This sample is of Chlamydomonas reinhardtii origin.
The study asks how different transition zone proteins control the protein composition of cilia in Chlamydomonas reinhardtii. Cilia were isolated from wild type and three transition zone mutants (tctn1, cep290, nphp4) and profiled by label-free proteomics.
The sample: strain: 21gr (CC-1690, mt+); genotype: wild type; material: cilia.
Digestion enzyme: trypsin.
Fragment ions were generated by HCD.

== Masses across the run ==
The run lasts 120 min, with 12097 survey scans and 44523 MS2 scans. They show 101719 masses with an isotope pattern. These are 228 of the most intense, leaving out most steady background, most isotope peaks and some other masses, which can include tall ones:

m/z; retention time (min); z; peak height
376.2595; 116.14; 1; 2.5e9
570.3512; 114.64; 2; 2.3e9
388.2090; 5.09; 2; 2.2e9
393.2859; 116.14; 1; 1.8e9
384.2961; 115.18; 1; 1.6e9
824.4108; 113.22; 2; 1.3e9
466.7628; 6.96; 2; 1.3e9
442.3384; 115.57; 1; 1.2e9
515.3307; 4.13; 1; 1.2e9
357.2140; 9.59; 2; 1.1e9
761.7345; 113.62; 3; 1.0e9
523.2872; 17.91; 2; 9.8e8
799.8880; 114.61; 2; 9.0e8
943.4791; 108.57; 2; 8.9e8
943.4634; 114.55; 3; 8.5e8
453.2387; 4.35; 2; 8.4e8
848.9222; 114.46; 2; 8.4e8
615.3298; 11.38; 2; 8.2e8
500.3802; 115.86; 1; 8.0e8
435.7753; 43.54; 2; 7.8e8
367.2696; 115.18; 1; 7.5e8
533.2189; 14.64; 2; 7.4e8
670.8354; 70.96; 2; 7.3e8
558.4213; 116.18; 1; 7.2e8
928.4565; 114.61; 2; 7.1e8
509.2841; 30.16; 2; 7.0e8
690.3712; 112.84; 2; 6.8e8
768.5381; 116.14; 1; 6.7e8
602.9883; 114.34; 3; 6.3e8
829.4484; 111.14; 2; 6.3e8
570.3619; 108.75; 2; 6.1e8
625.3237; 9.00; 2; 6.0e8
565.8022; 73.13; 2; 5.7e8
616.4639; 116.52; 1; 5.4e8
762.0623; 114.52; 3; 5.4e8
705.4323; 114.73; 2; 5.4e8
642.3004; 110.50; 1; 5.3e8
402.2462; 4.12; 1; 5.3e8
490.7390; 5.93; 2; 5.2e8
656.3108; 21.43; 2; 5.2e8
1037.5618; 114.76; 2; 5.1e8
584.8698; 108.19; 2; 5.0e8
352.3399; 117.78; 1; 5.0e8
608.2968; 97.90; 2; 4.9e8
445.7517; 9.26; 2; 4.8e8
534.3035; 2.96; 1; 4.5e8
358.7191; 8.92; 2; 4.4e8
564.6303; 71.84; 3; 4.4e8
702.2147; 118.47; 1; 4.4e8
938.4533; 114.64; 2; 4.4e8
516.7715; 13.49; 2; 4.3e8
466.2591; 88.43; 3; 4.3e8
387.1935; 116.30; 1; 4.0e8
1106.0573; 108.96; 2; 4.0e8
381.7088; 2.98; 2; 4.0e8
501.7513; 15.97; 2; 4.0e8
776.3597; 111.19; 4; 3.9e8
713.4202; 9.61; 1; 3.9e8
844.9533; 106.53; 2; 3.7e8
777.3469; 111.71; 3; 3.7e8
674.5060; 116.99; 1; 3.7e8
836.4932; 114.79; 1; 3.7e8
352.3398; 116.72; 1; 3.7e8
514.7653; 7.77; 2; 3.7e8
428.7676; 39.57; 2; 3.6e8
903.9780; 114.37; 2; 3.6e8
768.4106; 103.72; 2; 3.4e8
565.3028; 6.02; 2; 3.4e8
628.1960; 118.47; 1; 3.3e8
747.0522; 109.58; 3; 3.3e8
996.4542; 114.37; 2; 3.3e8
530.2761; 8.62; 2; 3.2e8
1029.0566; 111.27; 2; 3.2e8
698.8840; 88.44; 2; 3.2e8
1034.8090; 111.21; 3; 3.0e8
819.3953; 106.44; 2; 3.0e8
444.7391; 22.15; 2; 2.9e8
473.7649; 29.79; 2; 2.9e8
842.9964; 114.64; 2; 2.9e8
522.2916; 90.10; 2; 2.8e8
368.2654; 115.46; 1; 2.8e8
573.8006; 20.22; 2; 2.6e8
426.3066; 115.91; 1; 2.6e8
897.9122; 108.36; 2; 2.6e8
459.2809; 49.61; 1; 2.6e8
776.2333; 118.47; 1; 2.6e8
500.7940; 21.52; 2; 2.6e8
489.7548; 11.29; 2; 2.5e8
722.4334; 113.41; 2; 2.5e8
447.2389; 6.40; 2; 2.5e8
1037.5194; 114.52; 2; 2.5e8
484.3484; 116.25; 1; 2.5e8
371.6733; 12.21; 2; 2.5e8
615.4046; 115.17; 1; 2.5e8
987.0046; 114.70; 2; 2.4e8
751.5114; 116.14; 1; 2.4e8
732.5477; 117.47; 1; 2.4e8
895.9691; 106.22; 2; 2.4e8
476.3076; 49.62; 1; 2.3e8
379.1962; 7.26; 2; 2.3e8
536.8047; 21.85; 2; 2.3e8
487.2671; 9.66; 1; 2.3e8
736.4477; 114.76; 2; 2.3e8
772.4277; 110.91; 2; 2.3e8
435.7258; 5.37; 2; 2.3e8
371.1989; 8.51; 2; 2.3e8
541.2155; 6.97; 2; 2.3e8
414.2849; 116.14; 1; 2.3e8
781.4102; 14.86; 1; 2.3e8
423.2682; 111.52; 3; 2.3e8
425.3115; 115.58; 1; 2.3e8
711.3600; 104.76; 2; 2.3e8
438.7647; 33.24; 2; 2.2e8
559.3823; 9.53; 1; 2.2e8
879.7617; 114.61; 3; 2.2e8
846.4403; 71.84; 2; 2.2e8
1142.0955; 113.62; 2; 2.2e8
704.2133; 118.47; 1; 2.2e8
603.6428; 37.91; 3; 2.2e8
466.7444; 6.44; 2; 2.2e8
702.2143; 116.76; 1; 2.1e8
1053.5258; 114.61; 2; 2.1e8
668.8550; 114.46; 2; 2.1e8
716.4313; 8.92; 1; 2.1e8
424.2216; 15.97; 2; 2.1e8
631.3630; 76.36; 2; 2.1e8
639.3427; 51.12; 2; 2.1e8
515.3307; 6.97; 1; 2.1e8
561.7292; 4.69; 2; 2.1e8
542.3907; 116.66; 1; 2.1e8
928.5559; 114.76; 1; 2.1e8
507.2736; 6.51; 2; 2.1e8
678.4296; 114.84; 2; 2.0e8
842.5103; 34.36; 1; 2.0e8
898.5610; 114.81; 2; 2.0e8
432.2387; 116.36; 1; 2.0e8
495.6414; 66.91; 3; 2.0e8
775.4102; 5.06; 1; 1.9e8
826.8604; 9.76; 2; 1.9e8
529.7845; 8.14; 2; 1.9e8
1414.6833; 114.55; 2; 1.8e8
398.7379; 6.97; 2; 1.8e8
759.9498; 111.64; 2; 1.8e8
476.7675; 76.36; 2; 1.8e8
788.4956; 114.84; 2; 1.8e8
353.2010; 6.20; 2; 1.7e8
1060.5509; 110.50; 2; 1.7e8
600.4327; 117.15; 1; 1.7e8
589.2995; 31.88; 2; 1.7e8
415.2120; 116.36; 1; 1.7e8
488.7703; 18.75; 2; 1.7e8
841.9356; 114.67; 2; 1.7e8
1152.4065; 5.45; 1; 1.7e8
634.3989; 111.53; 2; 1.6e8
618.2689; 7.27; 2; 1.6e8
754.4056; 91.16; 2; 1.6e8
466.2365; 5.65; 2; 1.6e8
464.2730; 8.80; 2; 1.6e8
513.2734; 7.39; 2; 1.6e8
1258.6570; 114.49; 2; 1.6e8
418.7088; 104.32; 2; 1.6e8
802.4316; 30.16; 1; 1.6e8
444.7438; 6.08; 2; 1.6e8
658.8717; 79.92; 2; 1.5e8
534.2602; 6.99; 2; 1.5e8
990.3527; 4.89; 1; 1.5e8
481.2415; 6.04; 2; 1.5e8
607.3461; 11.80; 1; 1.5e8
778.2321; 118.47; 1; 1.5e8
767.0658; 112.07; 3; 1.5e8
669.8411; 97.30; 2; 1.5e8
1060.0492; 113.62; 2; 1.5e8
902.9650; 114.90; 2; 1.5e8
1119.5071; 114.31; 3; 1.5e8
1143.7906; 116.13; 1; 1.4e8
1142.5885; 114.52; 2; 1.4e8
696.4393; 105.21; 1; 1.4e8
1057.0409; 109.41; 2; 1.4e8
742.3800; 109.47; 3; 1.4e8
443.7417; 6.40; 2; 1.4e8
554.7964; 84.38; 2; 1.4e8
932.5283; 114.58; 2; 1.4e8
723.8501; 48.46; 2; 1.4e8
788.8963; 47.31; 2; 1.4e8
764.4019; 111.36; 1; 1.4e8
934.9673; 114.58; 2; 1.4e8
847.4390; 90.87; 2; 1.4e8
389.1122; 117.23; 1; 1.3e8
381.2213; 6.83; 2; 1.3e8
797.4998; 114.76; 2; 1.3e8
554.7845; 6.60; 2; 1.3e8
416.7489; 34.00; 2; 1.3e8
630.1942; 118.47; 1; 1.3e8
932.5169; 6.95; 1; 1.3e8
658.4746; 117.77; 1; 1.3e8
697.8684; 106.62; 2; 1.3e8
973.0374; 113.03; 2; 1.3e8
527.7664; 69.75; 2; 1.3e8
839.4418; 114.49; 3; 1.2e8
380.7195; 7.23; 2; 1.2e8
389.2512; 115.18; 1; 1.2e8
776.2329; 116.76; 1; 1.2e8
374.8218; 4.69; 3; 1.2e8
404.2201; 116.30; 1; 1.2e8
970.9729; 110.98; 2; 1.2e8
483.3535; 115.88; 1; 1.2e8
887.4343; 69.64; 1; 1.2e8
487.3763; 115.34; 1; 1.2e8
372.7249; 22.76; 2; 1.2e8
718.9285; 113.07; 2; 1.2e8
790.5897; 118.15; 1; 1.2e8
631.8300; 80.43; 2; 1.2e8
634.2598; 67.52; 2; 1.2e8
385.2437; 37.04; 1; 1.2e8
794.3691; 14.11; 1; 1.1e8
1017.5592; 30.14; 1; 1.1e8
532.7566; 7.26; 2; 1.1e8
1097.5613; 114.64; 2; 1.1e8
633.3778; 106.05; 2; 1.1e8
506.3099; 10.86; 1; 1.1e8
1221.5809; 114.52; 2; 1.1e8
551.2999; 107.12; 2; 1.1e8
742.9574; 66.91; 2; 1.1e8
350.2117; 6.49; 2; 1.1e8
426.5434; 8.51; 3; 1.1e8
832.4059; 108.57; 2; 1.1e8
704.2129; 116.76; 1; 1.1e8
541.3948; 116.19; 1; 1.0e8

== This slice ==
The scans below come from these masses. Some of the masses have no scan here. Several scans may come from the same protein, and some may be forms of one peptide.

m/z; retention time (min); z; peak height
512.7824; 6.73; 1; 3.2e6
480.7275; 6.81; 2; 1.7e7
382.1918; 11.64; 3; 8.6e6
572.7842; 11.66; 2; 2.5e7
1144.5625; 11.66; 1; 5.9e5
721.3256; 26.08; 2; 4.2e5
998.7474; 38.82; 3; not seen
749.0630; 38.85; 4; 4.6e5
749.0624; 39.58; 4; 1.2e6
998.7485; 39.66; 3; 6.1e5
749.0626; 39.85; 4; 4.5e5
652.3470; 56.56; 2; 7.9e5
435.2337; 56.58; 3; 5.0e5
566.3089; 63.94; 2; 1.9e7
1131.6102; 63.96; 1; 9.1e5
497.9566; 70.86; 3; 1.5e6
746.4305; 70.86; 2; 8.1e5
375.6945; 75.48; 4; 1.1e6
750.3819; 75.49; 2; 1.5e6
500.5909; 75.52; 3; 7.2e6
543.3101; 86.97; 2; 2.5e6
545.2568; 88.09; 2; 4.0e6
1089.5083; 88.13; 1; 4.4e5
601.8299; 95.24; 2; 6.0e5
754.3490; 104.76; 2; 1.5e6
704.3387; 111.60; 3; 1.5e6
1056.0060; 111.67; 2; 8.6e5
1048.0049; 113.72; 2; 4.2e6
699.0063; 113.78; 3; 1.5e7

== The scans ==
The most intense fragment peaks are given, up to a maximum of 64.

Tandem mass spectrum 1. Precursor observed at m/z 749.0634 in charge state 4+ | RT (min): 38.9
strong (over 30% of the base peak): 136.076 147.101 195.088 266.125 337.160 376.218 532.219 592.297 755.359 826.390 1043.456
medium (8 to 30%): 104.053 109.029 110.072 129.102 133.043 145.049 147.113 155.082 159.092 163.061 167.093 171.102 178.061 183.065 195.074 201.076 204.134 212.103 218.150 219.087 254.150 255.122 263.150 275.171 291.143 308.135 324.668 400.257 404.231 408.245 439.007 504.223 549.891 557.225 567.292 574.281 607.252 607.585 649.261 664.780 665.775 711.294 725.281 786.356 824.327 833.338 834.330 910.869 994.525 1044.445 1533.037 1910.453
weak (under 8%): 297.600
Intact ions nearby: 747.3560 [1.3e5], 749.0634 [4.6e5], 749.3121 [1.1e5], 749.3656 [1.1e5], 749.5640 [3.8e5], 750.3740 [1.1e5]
Marked peaks:
147.113,y1 +K
204.134,y2 +G
275.171,y3 +A
376.218,y4 +T
592.297,y6 +TD
755.359,y7 +Y
826.390,y8 +A
1043.456,y10 +GC(+57.02)
664.780,y13(2+) +PGM
195.088,b2 +GH
266.125,b3 +A
337.160,b4 +A
833.338,b15(2+)
607.252,b17(3+) +PG
129.102,y1-H2O
574.281,y6-H2O
824.327,b15-H2O(2+)
167.093,a2
155.082,int PG
212.103,int PN
104.053,imm(M)
110.072,imm(H)
133.043,imm(C(cam))
136.076,imm(Y)
607.585,b17(3+)+i
Call: GHAAPNN(+0.98)GEYHYHSEPGMGC(+57.02)AYTDTAGK
Est. probability: 70%
Also possible: GHAAPN(+0.98)NGEYHYHSEPGMGC(+57.02)AYTDTAGK (15%)

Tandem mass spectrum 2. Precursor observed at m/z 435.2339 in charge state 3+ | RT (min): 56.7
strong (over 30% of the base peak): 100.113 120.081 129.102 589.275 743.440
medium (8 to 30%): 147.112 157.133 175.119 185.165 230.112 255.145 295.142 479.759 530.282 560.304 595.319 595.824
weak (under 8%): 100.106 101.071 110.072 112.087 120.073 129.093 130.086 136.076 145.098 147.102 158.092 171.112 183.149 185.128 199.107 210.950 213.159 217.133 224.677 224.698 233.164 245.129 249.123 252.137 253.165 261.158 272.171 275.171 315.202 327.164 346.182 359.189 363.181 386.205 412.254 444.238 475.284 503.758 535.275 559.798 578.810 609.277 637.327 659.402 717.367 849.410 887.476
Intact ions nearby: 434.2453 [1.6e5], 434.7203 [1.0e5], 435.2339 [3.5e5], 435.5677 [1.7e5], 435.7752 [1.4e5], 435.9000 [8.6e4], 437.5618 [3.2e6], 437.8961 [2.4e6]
Marked peaks:
175.119,y1 +R
363.181,y3 +GM
589.275,y5 +PE
295.142,y5(2+)
717.367,y6 +K
359.189,y6(2+)
887.476,y8 +GL
444.238,y8(2+)
479.759,y9(2+) +A
530.282,y10(2+) +T
578.810,y11(2+) +P
245.129,b2 +FP
158.092,y1-NH3
217.133,a2
230.112,int TAG
327.164,int PTAG
112.087,imm(R-NH3)
120.081,imm(F)
Call: FPTAGLKPEGMR
Est. probability: 99%

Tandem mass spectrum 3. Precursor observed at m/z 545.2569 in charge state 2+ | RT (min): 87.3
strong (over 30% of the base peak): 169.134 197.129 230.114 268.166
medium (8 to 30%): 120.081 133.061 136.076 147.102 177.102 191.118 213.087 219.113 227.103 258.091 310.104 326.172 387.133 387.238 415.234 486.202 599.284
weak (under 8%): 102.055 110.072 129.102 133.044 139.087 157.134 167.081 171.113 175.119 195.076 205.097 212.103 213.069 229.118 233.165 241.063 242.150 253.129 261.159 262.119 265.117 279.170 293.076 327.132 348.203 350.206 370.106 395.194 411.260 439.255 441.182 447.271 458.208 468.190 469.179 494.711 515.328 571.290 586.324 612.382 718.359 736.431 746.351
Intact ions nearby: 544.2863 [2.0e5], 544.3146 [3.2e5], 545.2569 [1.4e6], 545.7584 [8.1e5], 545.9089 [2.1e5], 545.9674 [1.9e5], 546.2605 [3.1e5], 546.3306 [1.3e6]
Marked peaks:
133.061,y1 +N
230.114,y2 +P
258.091,b2 +C(+57.02)P
387.133,b3 +E
486.202,b4 +V
599.284,b5 +L
746.351,b6 +F
212.103,y2-H2O
213.087,y2-NH3
327.132,y3-NH3
468.190,b4-H2O
133.044,a1
458.208,a4
571.290,a5
718.359,a6
326.172,int PEV
439.255,int PEVL
586.324,int PEVLF
102.055,imm(E)
120.081,imm(F)
Call: C(+57.02)PEVLFNPN
Est. probability: 99%

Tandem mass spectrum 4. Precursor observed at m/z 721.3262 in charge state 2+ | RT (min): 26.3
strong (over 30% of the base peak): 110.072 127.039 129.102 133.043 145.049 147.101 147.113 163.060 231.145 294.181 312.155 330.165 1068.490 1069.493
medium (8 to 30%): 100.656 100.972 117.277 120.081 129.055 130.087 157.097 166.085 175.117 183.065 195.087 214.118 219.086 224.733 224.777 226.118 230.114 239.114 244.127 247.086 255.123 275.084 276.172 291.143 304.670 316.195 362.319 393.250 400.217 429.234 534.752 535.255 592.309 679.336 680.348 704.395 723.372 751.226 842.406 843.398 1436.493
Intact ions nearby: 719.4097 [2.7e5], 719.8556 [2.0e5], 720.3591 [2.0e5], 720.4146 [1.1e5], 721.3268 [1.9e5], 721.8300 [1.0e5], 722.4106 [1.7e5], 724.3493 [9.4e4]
Marked peaks:
147.113,y1 +K
592.309,y5
679.336,y6 +S
842.406,y7 +Y
1068.490,y9 +PE
534.752,y9(2+)
157.097,b2 +VG
214.118,b3 +G
130.087,y1-NH3
129.102,a2
133.043,imm(C(cam))
535.255,y9(2+)+i
Call: VGGC(+57.02)PEYSPYGQK
Est. probability: 99%

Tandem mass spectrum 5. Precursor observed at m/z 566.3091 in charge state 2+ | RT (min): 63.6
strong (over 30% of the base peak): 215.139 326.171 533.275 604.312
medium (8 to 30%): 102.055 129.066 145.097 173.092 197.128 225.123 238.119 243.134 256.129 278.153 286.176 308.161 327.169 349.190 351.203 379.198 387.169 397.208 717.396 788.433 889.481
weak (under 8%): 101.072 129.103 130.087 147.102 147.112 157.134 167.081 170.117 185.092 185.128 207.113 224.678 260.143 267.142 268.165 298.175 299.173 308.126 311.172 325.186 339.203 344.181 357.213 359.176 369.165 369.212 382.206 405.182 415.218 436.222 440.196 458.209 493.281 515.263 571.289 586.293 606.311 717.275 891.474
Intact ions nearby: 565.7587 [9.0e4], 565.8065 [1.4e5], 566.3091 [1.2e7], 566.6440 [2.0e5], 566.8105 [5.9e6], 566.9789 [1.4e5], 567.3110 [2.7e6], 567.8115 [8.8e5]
Marked peaks:
147.112,y1 +K
278.153,y2 +M
349.190,y3 +A
436.222,y4 +S
533.275,y5 +P
267.142,y5(2+)
604.312,y6 +A
717.396,y7 +L
788.433,y8 +A
889.481,y9 +T
243.134,b2 +EI
344.181,b3 +T
415.218,b4 +A
129.103,y1-H2O
130.087,y1-NH3
260.143,y2-H2O
515.263,y5-H2O
225.123,b2-H2O
326.171,b3-H2O
397.208,b4-H2O
102.055,a1
215.139,a2
145.097,int TA-CO
157.134,int AL-CO
167.081,int PS-H2O
173.092,int TA
185.092,int PS
185.128,int AL
238.119,int APS-H2O
256.129,int APS
268.165,int ITA-H2O
286.176,int ITA
327.169,int APSA
357.213,int TALA
369.212,int LAPS
387.169,int PSAM
Call: EITALAPSAMK
Est. probability: 99%

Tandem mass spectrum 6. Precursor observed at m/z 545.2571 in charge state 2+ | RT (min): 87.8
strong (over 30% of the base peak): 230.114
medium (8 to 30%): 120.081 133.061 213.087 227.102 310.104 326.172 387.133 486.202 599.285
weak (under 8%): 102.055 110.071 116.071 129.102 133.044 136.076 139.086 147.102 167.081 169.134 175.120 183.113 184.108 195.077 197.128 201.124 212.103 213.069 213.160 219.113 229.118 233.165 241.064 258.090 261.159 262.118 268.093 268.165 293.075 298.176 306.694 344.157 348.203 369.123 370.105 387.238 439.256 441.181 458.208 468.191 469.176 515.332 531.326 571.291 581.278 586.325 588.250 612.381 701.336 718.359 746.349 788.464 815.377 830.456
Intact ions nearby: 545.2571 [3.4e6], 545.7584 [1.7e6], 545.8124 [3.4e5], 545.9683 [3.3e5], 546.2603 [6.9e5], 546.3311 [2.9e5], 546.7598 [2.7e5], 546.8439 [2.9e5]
Same precursor as scan 3. Recurring here: scan 3's b2, b3, b4, b5, b6, y1 and y2.
Marked peaks:
133.061,y1 +N
230.114,y2 +P
344.157,y3 +N
258.090,b2 +C(+57.02)P
387.133,b3 +E
486.202,b4 +V
599.285,b5 +L
746.349,b6 +F
212.103,y2-H2O
213.087,y2-NH3
369.123,b3-H2O
468.191,b4-H2O
581.278,b5-H2O
133.044,a1
458.208,a4
571.291,a5
718.359,a6
201.124,int EV-CO
213.160,int VL
227.102,int PE
229.118,int EV
233.165,int LF-CO
261.159,int LF
262.118,int FN
326.172,int PEV
439.256,int PEVL
586.325,int PEVLF
102.055,imm(E)
120.081,imm(F)
Call: C(+57.02)PEVLFNPN
Est. probability: 99%

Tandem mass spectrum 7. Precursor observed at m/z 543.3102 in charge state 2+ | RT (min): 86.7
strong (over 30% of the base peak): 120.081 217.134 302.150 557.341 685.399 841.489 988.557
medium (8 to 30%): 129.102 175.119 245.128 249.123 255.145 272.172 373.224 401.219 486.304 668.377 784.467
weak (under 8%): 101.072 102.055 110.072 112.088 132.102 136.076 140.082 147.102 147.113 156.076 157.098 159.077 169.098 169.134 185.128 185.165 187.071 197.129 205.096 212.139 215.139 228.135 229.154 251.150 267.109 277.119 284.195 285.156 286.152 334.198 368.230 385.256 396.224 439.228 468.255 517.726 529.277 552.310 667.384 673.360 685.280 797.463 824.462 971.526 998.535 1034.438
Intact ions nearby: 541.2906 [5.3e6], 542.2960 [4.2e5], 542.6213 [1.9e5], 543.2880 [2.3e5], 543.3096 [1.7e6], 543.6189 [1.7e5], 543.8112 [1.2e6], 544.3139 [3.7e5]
Marked peaks:
175.119,y1 +R
272.172,y2 +P
373.224,y3 +T
784.467,y7
841.489,y8 +G
988.557,y9 +F
245.128,b2 +PF
302.150,b3 +G
255.145,y2-NH3
824.462,y8-NH3
971.526,y9-NH3
217.134,a2
205.096,int FG
228.135,int GLG
284.195,int LGL
101.072,imm(Q)
112.088,imm(R-NH3)
120.081,imm(F)
Call: PFGLGLQTPR
Est. probability: 50%
Also possible: PFLGGLQTPR (25%); other (25%)
The peaks leave doubt about the order of one residue pair.

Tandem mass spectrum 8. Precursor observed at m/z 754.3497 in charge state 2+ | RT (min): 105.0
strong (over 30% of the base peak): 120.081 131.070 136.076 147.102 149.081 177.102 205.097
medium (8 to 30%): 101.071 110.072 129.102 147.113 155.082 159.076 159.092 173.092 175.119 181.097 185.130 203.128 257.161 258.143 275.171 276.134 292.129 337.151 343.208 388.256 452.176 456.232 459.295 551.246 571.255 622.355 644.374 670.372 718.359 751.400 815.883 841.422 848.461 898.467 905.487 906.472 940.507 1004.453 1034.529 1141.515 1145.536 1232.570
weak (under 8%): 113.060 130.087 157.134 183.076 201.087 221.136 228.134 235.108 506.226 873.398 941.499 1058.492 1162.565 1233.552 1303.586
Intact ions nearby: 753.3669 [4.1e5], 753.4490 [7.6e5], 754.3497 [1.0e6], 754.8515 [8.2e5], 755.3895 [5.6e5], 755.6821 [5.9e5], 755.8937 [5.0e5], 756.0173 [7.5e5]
Marked peaks:
147.113,y1 +K
275.171,y2 +Q
388.256,y3 +L
459.295,y4 +A
622.355,y5 +Y
751.400,y6 +E
898.467,y7 +F
1058.492,y8 +C(+57.02)
1145.536,y9 +S
1232.570,y10 +S
1303.586,y11 +A
205.097,b2 +GF
276.134,b3 +A
129.102,y1-H2O
130.087,y1-NH3
257.161,y2-H2O
258.143,y2-NH3
177.102,a2
101.071,imm(Q)
120.081,imm(F)
136.076,imm(Y)
Call: GFASSC(+57.02)FEYALQK
Est. probability: 99%

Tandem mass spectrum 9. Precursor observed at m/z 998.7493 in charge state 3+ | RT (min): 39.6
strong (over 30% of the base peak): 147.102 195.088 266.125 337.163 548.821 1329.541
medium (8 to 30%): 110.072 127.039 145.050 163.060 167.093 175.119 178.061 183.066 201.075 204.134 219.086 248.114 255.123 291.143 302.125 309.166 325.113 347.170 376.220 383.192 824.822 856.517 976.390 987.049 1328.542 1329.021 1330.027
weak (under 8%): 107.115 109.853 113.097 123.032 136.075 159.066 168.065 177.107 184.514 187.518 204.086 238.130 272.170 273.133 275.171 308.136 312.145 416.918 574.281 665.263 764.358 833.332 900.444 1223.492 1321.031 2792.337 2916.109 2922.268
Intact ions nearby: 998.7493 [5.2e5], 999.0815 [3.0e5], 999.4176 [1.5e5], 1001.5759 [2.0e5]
Marked peaks:
204.134,y2 +GK
275.171,y3 +A
376.220,y4 +T
1223.492,y22(2+)
1329.021,y24(2+) +PN
195.088,b2 +GH
266.125,b3 +A
337.163,b4 +A
833.332,b15(2+)
574.281,y6-H2O
248.114,b3-H2O
824.822,b15-NH3(2+)
167.093,a2
238.130,a3
309.166,a4
110.072,imm(H)
136.075,imm(Y)
Call: GHAAPNN(+0.98)GEYHYHSEPGMGC(+57.02)AYTDTAGK at M+1
Est. probability: 85%
Also possible: other (15%)

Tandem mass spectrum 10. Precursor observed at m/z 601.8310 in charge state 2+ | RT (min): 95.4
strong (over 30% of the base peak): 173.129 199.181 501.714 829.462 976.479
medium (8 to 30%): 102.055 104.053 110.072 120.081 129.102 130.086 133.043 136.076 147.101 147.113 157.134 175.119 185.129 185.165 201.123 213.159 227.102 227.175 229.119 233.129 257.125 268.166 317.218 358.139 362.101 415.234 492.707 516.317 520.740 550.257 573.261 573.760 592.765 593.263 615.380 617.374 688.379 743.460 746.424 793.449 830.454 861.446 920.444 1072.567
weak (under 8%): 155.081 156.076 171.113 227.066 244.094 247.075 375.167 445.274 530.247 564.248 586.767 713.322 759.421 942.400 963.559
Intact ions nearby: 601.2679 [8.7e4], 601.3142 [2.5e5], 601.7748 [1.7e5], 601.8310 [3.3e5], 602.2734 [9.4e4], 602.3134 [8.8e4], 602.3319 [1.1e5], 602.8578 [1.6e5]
Marked peaks:
147.113,y1 +K
317.218,y3 +GL
445.274,y4 +Q
516.317,y5 +A
615.380,y6 +V
746.424,y7 +M
861.446,y8 +D
976.479,y9 +D
227.175,b2 +LI
129.102,y1-H2O
130.086,y1-NH3
199.181,a2
257.125,int AQG
362.101,int DDM
104.053,imm(M)
Call: LIDDMVAQGLK
Est. probability: 90%

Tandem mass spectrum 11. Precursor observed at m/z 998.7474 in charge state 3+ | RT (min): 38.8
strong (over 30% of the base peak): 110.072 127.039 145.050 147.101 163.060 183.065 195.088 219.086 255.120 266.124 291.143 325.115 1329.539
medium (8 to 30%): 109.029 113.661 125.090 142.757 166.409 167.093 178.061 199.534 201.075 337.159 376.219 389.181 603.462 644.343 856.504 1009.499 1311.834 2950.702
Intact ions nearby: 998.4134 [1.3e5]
Marked peaks:
376.219,y4
195.088,b2 +GH
266.124,b3 +A
337.159,b4 +A
167.093,a2
110.072,imm(H)
Call: GHAAPNN(+0.98)GEYHYHSEPGMGC(+57.02)AYTDTAGK at M+1
Est. probability: 50%
Also possible: GHAAPN(+0.98)NGEYHYHSEPGMGC(+57.02)AYTDTAGK at M+1 (10%); other (40%)

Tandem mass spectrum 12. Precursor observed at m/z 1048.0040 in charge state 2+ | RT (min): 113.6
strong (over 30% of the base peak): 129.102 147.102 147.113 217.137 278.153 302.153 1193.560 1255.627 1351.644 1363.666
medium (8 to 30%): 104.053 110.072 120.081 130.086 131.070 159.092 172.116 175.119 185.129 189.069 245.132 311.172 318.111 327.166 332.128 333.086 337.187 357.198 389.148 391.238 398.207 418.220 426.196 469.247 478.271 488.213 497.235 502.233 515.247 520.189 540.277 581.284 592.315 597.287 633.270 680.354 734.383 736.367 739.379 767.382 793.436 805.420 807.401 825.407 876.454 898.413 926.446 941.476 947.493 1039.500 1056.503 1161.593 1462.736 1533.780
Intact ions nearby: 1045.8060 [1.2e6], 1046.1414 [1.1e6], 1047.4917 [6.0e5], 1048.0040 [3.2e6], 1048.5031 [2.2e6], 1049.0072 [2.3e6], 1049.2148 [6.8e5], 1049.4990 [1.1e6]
Marked peaks:
147.113,y1 +K
278.153,y2 +M
391.238,y3 +I
478.271,y4 +S
592.315,y5 +N
739.379,y6 +F
941.476,y8 +TT
1056.503,y9 +D
1193.560,y10 +H
597.287,y10(2+)
1363.666,y12 +GI
1462.736,y13 +V
1533.780,y14 +A
767.382,y14(2+)
245.132,b2 +MI
302.153,b3 +G
633.270,b6 +MEA
1039.500,b10
129.102,y1-H2O
130.086,y1-NH3
217.137,a2
189.069,int GM
318.111,int GME
332.128,int MEA
389.148,int GMEA
104.053,imm(M)
110.072,imm(H)
120.081,imm(F)
Call: MIGMEAVGIHDTTFNSIMK
Est. probability: 99%

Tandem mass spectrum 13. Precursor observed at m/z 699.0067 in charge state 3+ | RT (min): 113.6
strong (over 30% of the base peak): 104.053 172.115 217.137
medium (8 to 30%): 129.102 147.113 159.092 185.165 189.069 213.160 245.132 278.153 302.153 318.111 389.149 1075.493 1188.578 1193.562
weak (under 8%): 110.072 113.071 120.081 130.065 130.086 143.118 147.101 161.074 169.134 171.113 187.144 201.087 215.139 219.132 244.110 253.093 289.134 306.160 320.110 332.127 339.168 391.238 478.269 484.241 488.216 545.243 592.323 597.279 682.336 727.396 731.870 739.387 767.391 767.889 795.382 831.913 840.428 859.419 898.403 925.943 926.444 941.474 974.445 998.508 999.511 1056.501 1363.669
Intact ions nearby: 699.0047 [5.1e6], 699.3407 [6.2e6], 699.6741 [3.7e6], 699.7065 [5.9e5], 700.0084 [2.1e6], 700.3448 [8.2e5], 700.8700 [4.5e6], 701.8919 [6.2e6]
The same neutral mass as scan 12, in a different charge state and at about the same time. Shared peaks include that scan's y4, y6, y8, y9, y10, y10(2+), y12 and y14(2+).
Marked peaks:
147.113,y1 +K
278.153,y2 +M
391.238,y3 +I
478.269,y4 +S
739.387,y6 +FN
840.428,y7 +T
941.474,y8 +T
1056.501,y9 +D
1193.562,y10 +H
597.279,y10(2+)
1363.669,y12 +GI
682.336,y12(2+)
731.870,y13(2+) +V
767.391,y14(2+) +A
831.913,y15(2+) +E
925.943,y17(2+) +GM
245.132,b2 +MI
302.153,b3 +G
129.102,y1-H2O
130.086,y1-NH3
217.137,a2
143.118,int IG-CO
161.074,int GM-CO
171.113,int IG
189.069,int GM
201.087,int EA
253.093,int HD
318.111,int GME
332.127,int MEA
389.149,int GMEA
104.053,imm(M)
110.072,imm(H)
120.081,imm(F)
767.889,y14(2+)+i
926.444,y17(2+)+i
Call: MIGMEAVGIHDTTFNSIMK
Est. probability: 99%

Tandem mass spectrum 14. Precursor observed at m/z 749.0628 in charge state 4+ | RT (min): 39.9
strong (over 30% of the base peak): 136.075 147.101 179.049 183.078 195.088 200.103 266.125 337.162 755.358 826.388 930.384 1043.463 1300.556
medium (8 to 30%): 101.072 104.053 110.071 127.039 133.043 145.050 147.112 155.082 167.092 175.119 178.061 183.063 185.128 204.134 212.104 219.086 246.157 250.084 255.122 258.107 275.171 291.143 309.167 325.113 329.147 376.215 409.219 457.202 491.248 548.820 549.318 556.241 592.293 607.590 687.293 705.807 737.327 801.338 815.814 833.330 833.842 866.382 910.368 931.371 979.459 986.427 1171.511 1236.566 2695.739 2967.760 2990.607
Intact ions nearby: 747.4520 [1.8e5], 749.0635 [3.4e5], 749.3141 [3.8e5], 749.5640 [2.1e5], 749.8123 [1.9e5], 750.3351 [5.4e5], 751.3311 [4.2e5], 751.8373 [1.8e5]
Marked peaks:
147.112,y1 +K
204.134,y2 +G
275.171,y3 +A
376.215,y4 +T
491.248,y5 +D
592.293,y6 +T
755.358,y7 +Y
826.388,y8 +A
986.427,y9 +C(+57.02)
195.088,b2 +GH
266.125,b3 +A
337.162,b4 +A
833.330,b15(2+)
910.368,b17(2+) +PG
167.092,a2
309.167,a4
104.053,imm(M)
110.071,imm(H)
133.043,imm(C(cam))
136.075,imm(Y)
Call: GHAAPNN(+0.98)GEYHYHSEPGMGC(+57.02)AYTDTAGK
Est. probability: 80%
Also possible: GHAAPN(+0.98)NGEYHYHSEPGMGC(+57.02)AYTDTAGK (15%)
These differ only in where the modification sits.

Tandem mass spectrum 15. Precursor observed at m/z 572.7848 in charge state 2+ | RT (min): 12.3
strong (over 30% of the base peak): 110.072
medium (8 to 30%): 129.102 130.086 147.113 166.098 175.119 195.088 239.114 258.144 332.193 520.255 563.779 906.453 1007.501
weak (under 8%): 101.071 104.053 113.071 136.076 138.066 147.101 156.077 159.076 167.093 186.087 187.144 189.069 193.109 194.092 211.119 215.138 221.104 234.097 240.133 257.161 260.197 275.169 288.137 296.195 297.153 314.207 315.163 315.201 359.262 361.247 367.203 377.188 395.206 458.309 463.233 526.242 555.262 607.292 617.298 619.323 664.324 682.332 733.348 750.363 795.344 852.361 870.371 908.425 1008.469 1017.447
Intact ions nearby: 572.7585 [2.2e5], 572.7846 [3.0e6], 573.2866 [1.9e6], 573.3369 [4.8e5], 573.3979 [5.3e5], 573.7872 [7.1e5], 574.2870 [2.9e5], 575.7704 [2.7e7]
Marked peaks:
147.113,y1 +K
275.169,y2 +Q
332.193,y3 +G
463.233,y4 +M
520.255,y5 +G
619.323,y6 +V
750.363,y7 +M
906.453,y9 +GV
1007.501,y10 +T
239.114,b2 +HT
395.206,b4 +GV
526.242,b5 +M
682.332,b7 +VG
129.102,y1-H2O
130.086,y1-NH3
257.161,y2-H2O
258.144,y2-NH3
315.163,y3-NH3
221.104,b2-H2O
664.324,b7-H2O
211.119,a2
563.779,prec-H2O(2+)
159.076,int TG
186.087,int GQ
189.069,int GM
288.137,int GVM
101.071,imm(Q)
104.053,imm(M)
110.072,imm(H)
Call: HTGVMVGMGQK
Est. probability: 99%

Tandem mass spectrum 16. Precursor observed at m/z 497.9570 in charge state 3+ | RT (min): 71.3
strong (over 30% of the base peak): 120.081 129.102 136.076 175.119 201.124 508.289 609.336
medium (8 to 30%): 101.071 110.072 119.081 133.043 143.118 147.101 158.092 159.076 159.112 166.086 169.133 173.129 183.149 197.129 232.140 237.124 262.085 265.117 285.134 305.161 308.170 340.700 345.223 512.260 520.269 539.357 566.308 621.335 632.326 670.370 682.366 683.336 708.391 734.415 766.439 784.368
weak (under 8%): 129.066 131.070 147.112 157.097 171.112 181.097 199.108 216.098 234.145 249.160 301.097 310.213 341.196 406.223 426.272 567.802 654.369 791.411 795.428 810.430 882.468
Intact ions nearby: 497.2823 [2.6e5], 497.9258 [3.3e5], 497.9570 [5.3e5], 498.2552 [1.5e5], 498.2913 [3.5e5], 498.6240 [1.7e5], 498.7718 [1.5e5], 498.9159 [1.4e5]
Marked peaks:
175.119,y1 +R
232.140,y2 +G
345.223,y3 +I
508.289,y4 +Y
609.336,y5 +T
795.428,y7 +SV
882.468,y8 +S
426.272,b4
539.357,b5 +L
158.092,y1-NH3
340.700,b7-NH3(2+)
766.439,b8-H2O
310.213,int PVL
136.076,imm(Y)
Call: KTPVLASSVTYIGR
Est. probability: 99%

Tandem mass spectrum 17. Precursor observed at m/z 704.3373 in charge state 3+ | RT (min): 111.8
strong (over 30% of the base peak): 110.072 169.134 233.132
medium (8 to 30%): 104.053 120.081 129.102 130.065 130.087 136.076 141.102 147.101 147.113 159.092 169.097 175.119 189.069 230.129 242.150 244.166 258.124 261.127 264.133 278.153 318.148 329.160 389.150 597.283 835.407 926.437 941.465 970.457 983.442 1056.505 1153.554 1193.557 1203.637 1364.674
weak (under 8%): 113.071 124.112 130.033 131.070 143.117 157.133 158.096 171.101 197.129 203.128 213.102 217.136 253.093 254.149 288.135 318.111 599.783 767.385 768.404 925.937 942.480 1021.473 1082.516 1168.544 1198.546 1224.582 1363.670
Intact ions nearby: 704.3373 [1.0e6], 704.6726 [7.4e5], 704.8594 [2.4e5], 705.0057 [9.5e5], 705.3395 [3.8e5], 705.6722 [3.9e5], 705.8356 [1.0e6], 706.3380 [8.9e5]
Against scan 13, the neutral mass is about 15.99 Da heavier. The peaks in common include that scan's y2, y8, y9, y10, y10(2+), y12, y14(2+) and y17(2+). Moved by the same mass: that scan's b2 to 261.127, b3 to 318.148.
Marked peaks:
147.113,y1 +K
278.153,y2 +M
941.465,y8
1056.505,y9 +D
1193.557,y10 +H
597.283,y10(2+)
1363.670,y12 +GI
767.385,y14(2+) +AV
925.937,y17(2+) +GME
261.127,b2 +M(+15.99)I
318.148,b3 +G
129.102,y1-H2O
130.087,y1-NH3
197.129,b2-CH4SO
254.149,b3-CH4SO
233.132,a2
189.069,int GM
253.093,int HD
318.111,int GME
389.150,int GMEA
104.053,imm(M)
110.072,imm(H)
120.081,imm(F)
926.437,y17(2+)+i
1364.674,y12+i
Call: M(+15.99)IGMEAVGIHDTTFNSIMK
Est. probability: 99%

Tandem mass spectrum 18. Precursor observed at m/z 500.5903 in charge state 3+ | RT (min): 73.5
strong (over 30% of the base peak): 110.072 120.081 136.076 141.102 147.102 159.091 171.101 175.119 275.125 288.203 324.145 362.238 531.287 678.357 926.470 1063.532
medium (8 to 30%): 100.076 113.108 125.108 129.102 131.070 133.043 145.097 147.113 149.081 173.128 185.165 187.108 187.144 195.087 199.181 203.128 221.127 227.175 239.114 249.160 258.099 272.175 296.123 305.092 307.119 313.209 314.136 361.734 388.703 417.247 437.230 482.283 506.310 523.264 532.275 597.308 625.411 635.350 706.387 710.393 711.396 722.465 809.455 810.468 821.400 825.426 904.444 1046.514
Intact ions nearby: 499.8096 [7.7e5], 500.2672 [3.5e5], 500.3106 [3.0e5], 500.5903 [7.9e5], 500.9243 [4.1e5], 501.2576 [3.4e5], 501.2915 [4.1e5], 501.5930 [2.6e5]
Marked peaks:
175.119,y1 +R
288.203,y2 +L
417.247,y3 +E
531.287,y4 +N
678.357,y5 +F
825.426,y6 +F
926.470,y7 +T
1063.532,y8 +H
532.275,y8(2+)
437.230,b3 +IWH
1046.514,y8-NH3
523.264,y8-H2O(2+)
272.175,a2
110.072,imm(H)
120.081,imm(F)
159.091,imm(W)
Call: IWHHTFFNELR
Est. probability: 99%

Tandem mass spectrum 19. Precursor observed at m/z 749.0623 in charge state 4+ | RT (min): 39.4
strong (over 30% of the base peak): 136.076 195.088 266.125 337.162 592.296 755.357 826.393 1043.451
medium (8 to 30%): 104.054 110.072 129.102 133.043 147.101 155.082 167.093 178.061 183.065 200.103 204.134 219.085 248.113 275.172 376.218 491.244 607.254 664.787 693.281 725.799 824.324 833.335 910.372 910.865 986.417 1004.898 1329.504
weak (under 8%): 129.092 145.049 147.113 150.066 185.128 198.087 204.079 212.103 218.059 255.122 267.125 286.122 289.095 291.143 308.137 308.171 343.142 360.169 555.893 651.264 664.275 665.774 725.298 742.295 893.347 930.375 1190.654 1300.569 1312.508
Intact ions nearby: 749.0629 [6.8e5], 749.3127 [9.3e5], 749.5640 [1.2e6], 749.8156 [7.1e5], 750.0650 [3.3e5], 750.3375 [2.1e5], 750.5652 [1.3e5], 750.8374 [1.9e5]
Marked peaks:
147.113,y1 +K
204.134,y2 +G
275.172,y3 +A
376.218,y4 +T
491.244,y5 +D
592.296,y6 +T
755.357,y7 +Y
826.393,y8 +A
986.417,y9 +C(+57.02)
1043.451,y10 +G
664.787,y13(2+) +PGM
195.088,b2 +GH
266.125,b3 +A
337.162,b4 +A
725.298,b13(2+)
833.335,b15(2+) +SE
555.893,b15(3+)
910.372,b17(2+) +PG
607.254,b17(3+)
129.102,y1-H2O
248.113,b3-H2O
824.324,b15-H2O(2+)
167.093,a2
155.082,int PG
212.103,int PN
218.059,int GC(+57.02)
286.122,int PGM
289.095,int GC(+57.02)A
343.142,int PGMG
104.054,imm(M)
110.072,imm(H)
133.043,imm(C(cam))
136.076,imm(Y)
725.799,b13(2+)+i
Call: GHAAPNN(+0.98)GEYHYHSEPGMGC(+57.02)AYTDTAGK
Est. probability: 70%
Also possible: GHAAPN(+0.98)NGEYHYHSEPGMGC(+57.02)AYTDTAGK (15%); other (15%)
These differ only in where the modification sits.

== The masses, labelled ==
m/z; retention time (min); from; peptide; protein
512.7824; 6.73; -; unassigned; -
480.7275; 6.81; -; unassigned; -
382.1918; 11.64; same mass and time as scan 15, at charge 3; HTGVMVGMGQK; Actin (P53498)
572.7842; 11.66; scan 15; HTGVMVGMGQK; Actin (P53498)
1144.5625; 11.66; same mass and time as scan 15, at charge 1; HTGVMVGMGQK; Actin (P53498)
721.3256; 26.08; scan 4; VGGC(+57.02)PEYSPYGQK; YHYH domain-containing protein (A0A2K3DA91)
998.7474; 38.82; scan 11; GHAAPNN(+0.98)GEYHYHSEPGMGC(+57.02)AYTDTAGK at M+1 (only a guess); YHYH domain-containing protein (A0A2K3DA91), if the peptide is right
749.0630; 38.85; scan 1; GHAAPNN(+0.98)GEYHYHSEPGMGC(+57.02)AYTDTAGK (uncertain); YHYH domain-containing protein (A0A2K3DA91)
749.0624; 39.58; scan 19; GHAAPNN(+0.98)GEYHYHSEPGMGC(+57.02)AYTDTAGK (site uncertain); YHYH domain-containing protein (A0A2K3DA91)
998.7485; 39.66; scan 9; GHAAPNN(+0.98)GEYHYHSEPGMGC(+57.02)AYTDTAGK at M+1; YHYH domain-containing protein (A0A2K3DA91)
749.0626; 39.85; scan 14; GHAAPNN(+0.98)GEYHYHSEPGMGC(+57.02)AYTDTAGK (site uncertain); YHYH domain-containing protein (A0A2K3DA91)
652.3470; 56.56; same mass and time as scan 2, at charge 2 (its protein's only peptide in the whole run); FPTAGLKPEGMR; ABC transporter domain-containing protein (A0A2K3E754) (rests on one peptide)
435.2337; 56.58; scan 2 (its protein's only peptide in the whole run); FPTAGLKPEGMR; ABC transporter domain-containing protein (A0A2K3E754) (rests on one peptide)
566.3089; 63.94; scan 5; EITALAPSAMK; Actin (P53498)
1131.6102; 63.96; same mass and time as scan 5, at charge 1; EITALAPSAMK; Actin (P53498)
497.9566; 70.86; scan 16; KTPVLASSVTYIGR; YHYH domain-containing protein (A0A2K3DA91)
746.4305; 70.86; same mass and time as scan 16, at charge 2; KTPVLASSVTYIGR; YHYH domain-containing protein (A0A2K3DA91)
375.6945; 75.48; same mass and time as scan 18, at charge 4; IWHHTFFNELR; Actin (P53498)
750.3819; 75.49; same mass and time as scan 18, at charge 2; IWHHTFFNELR; Actin (P53498)
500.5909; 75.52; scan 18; IWHHTFFNELR; Actin (P53498)
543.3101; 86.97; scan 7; PFGLGLQTPR (uncertain); -
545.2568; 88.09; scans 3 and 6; C(+57.02)PEVLFNPN; Actin (P53498)
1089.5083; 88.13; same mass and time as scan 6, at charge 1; C(+57.02)PEVLFNPN; Actin (P53498)
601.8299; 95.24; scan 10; LIDDMVAQGLK; Isocitrate dehydrogenase [NADP] (A0A2K3DTT8)
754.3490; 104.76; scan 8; GFASSC(+57.02)FEYALQK; Isocitrate dehydrogenase [NADP] (A0A2K3DTT8)
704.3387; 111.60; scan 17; M(+15.99)IGMEAVGIHDTTFNSIMK; Actin (P53498)
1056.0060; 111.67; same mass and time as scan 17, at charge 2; M(+15.99)IGMEAVGIHDTTFNSIMK; Actin (P53498)
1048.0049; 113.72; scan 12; MIGMEAVGIHDTTFNSIMK; Actin (P53498)
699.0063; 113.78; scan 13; MIGMEAVGIHDTTFNSIMK; Actin (P53498)

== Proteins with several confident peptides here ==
- Scans 1, 4, 9, 14, 16 and 19: 3 peptides of YHYH domain-containing protein (CHLRE_10g437000v5, A0A2K3DA91). These scans cover residues 54-66, 82-95 and 144-171 of its 380 residues. Scan 11 may belong here too.
- Scans 3, 5, 6, 12, 13, 15, 17 and 18: 5 peptides of Actin (P53498). These scans cover residues 42-52, 87-97, 259-286 and 318-328 of its 377 residues.
- Scans 8 and 10: 2 peptides of Isocitrate dehydrogenase [NADP] (CHLRE_04g214500v5, A0A2K3DTT8). These scans cover residues 221-233 and 280-290 of its 443 residues.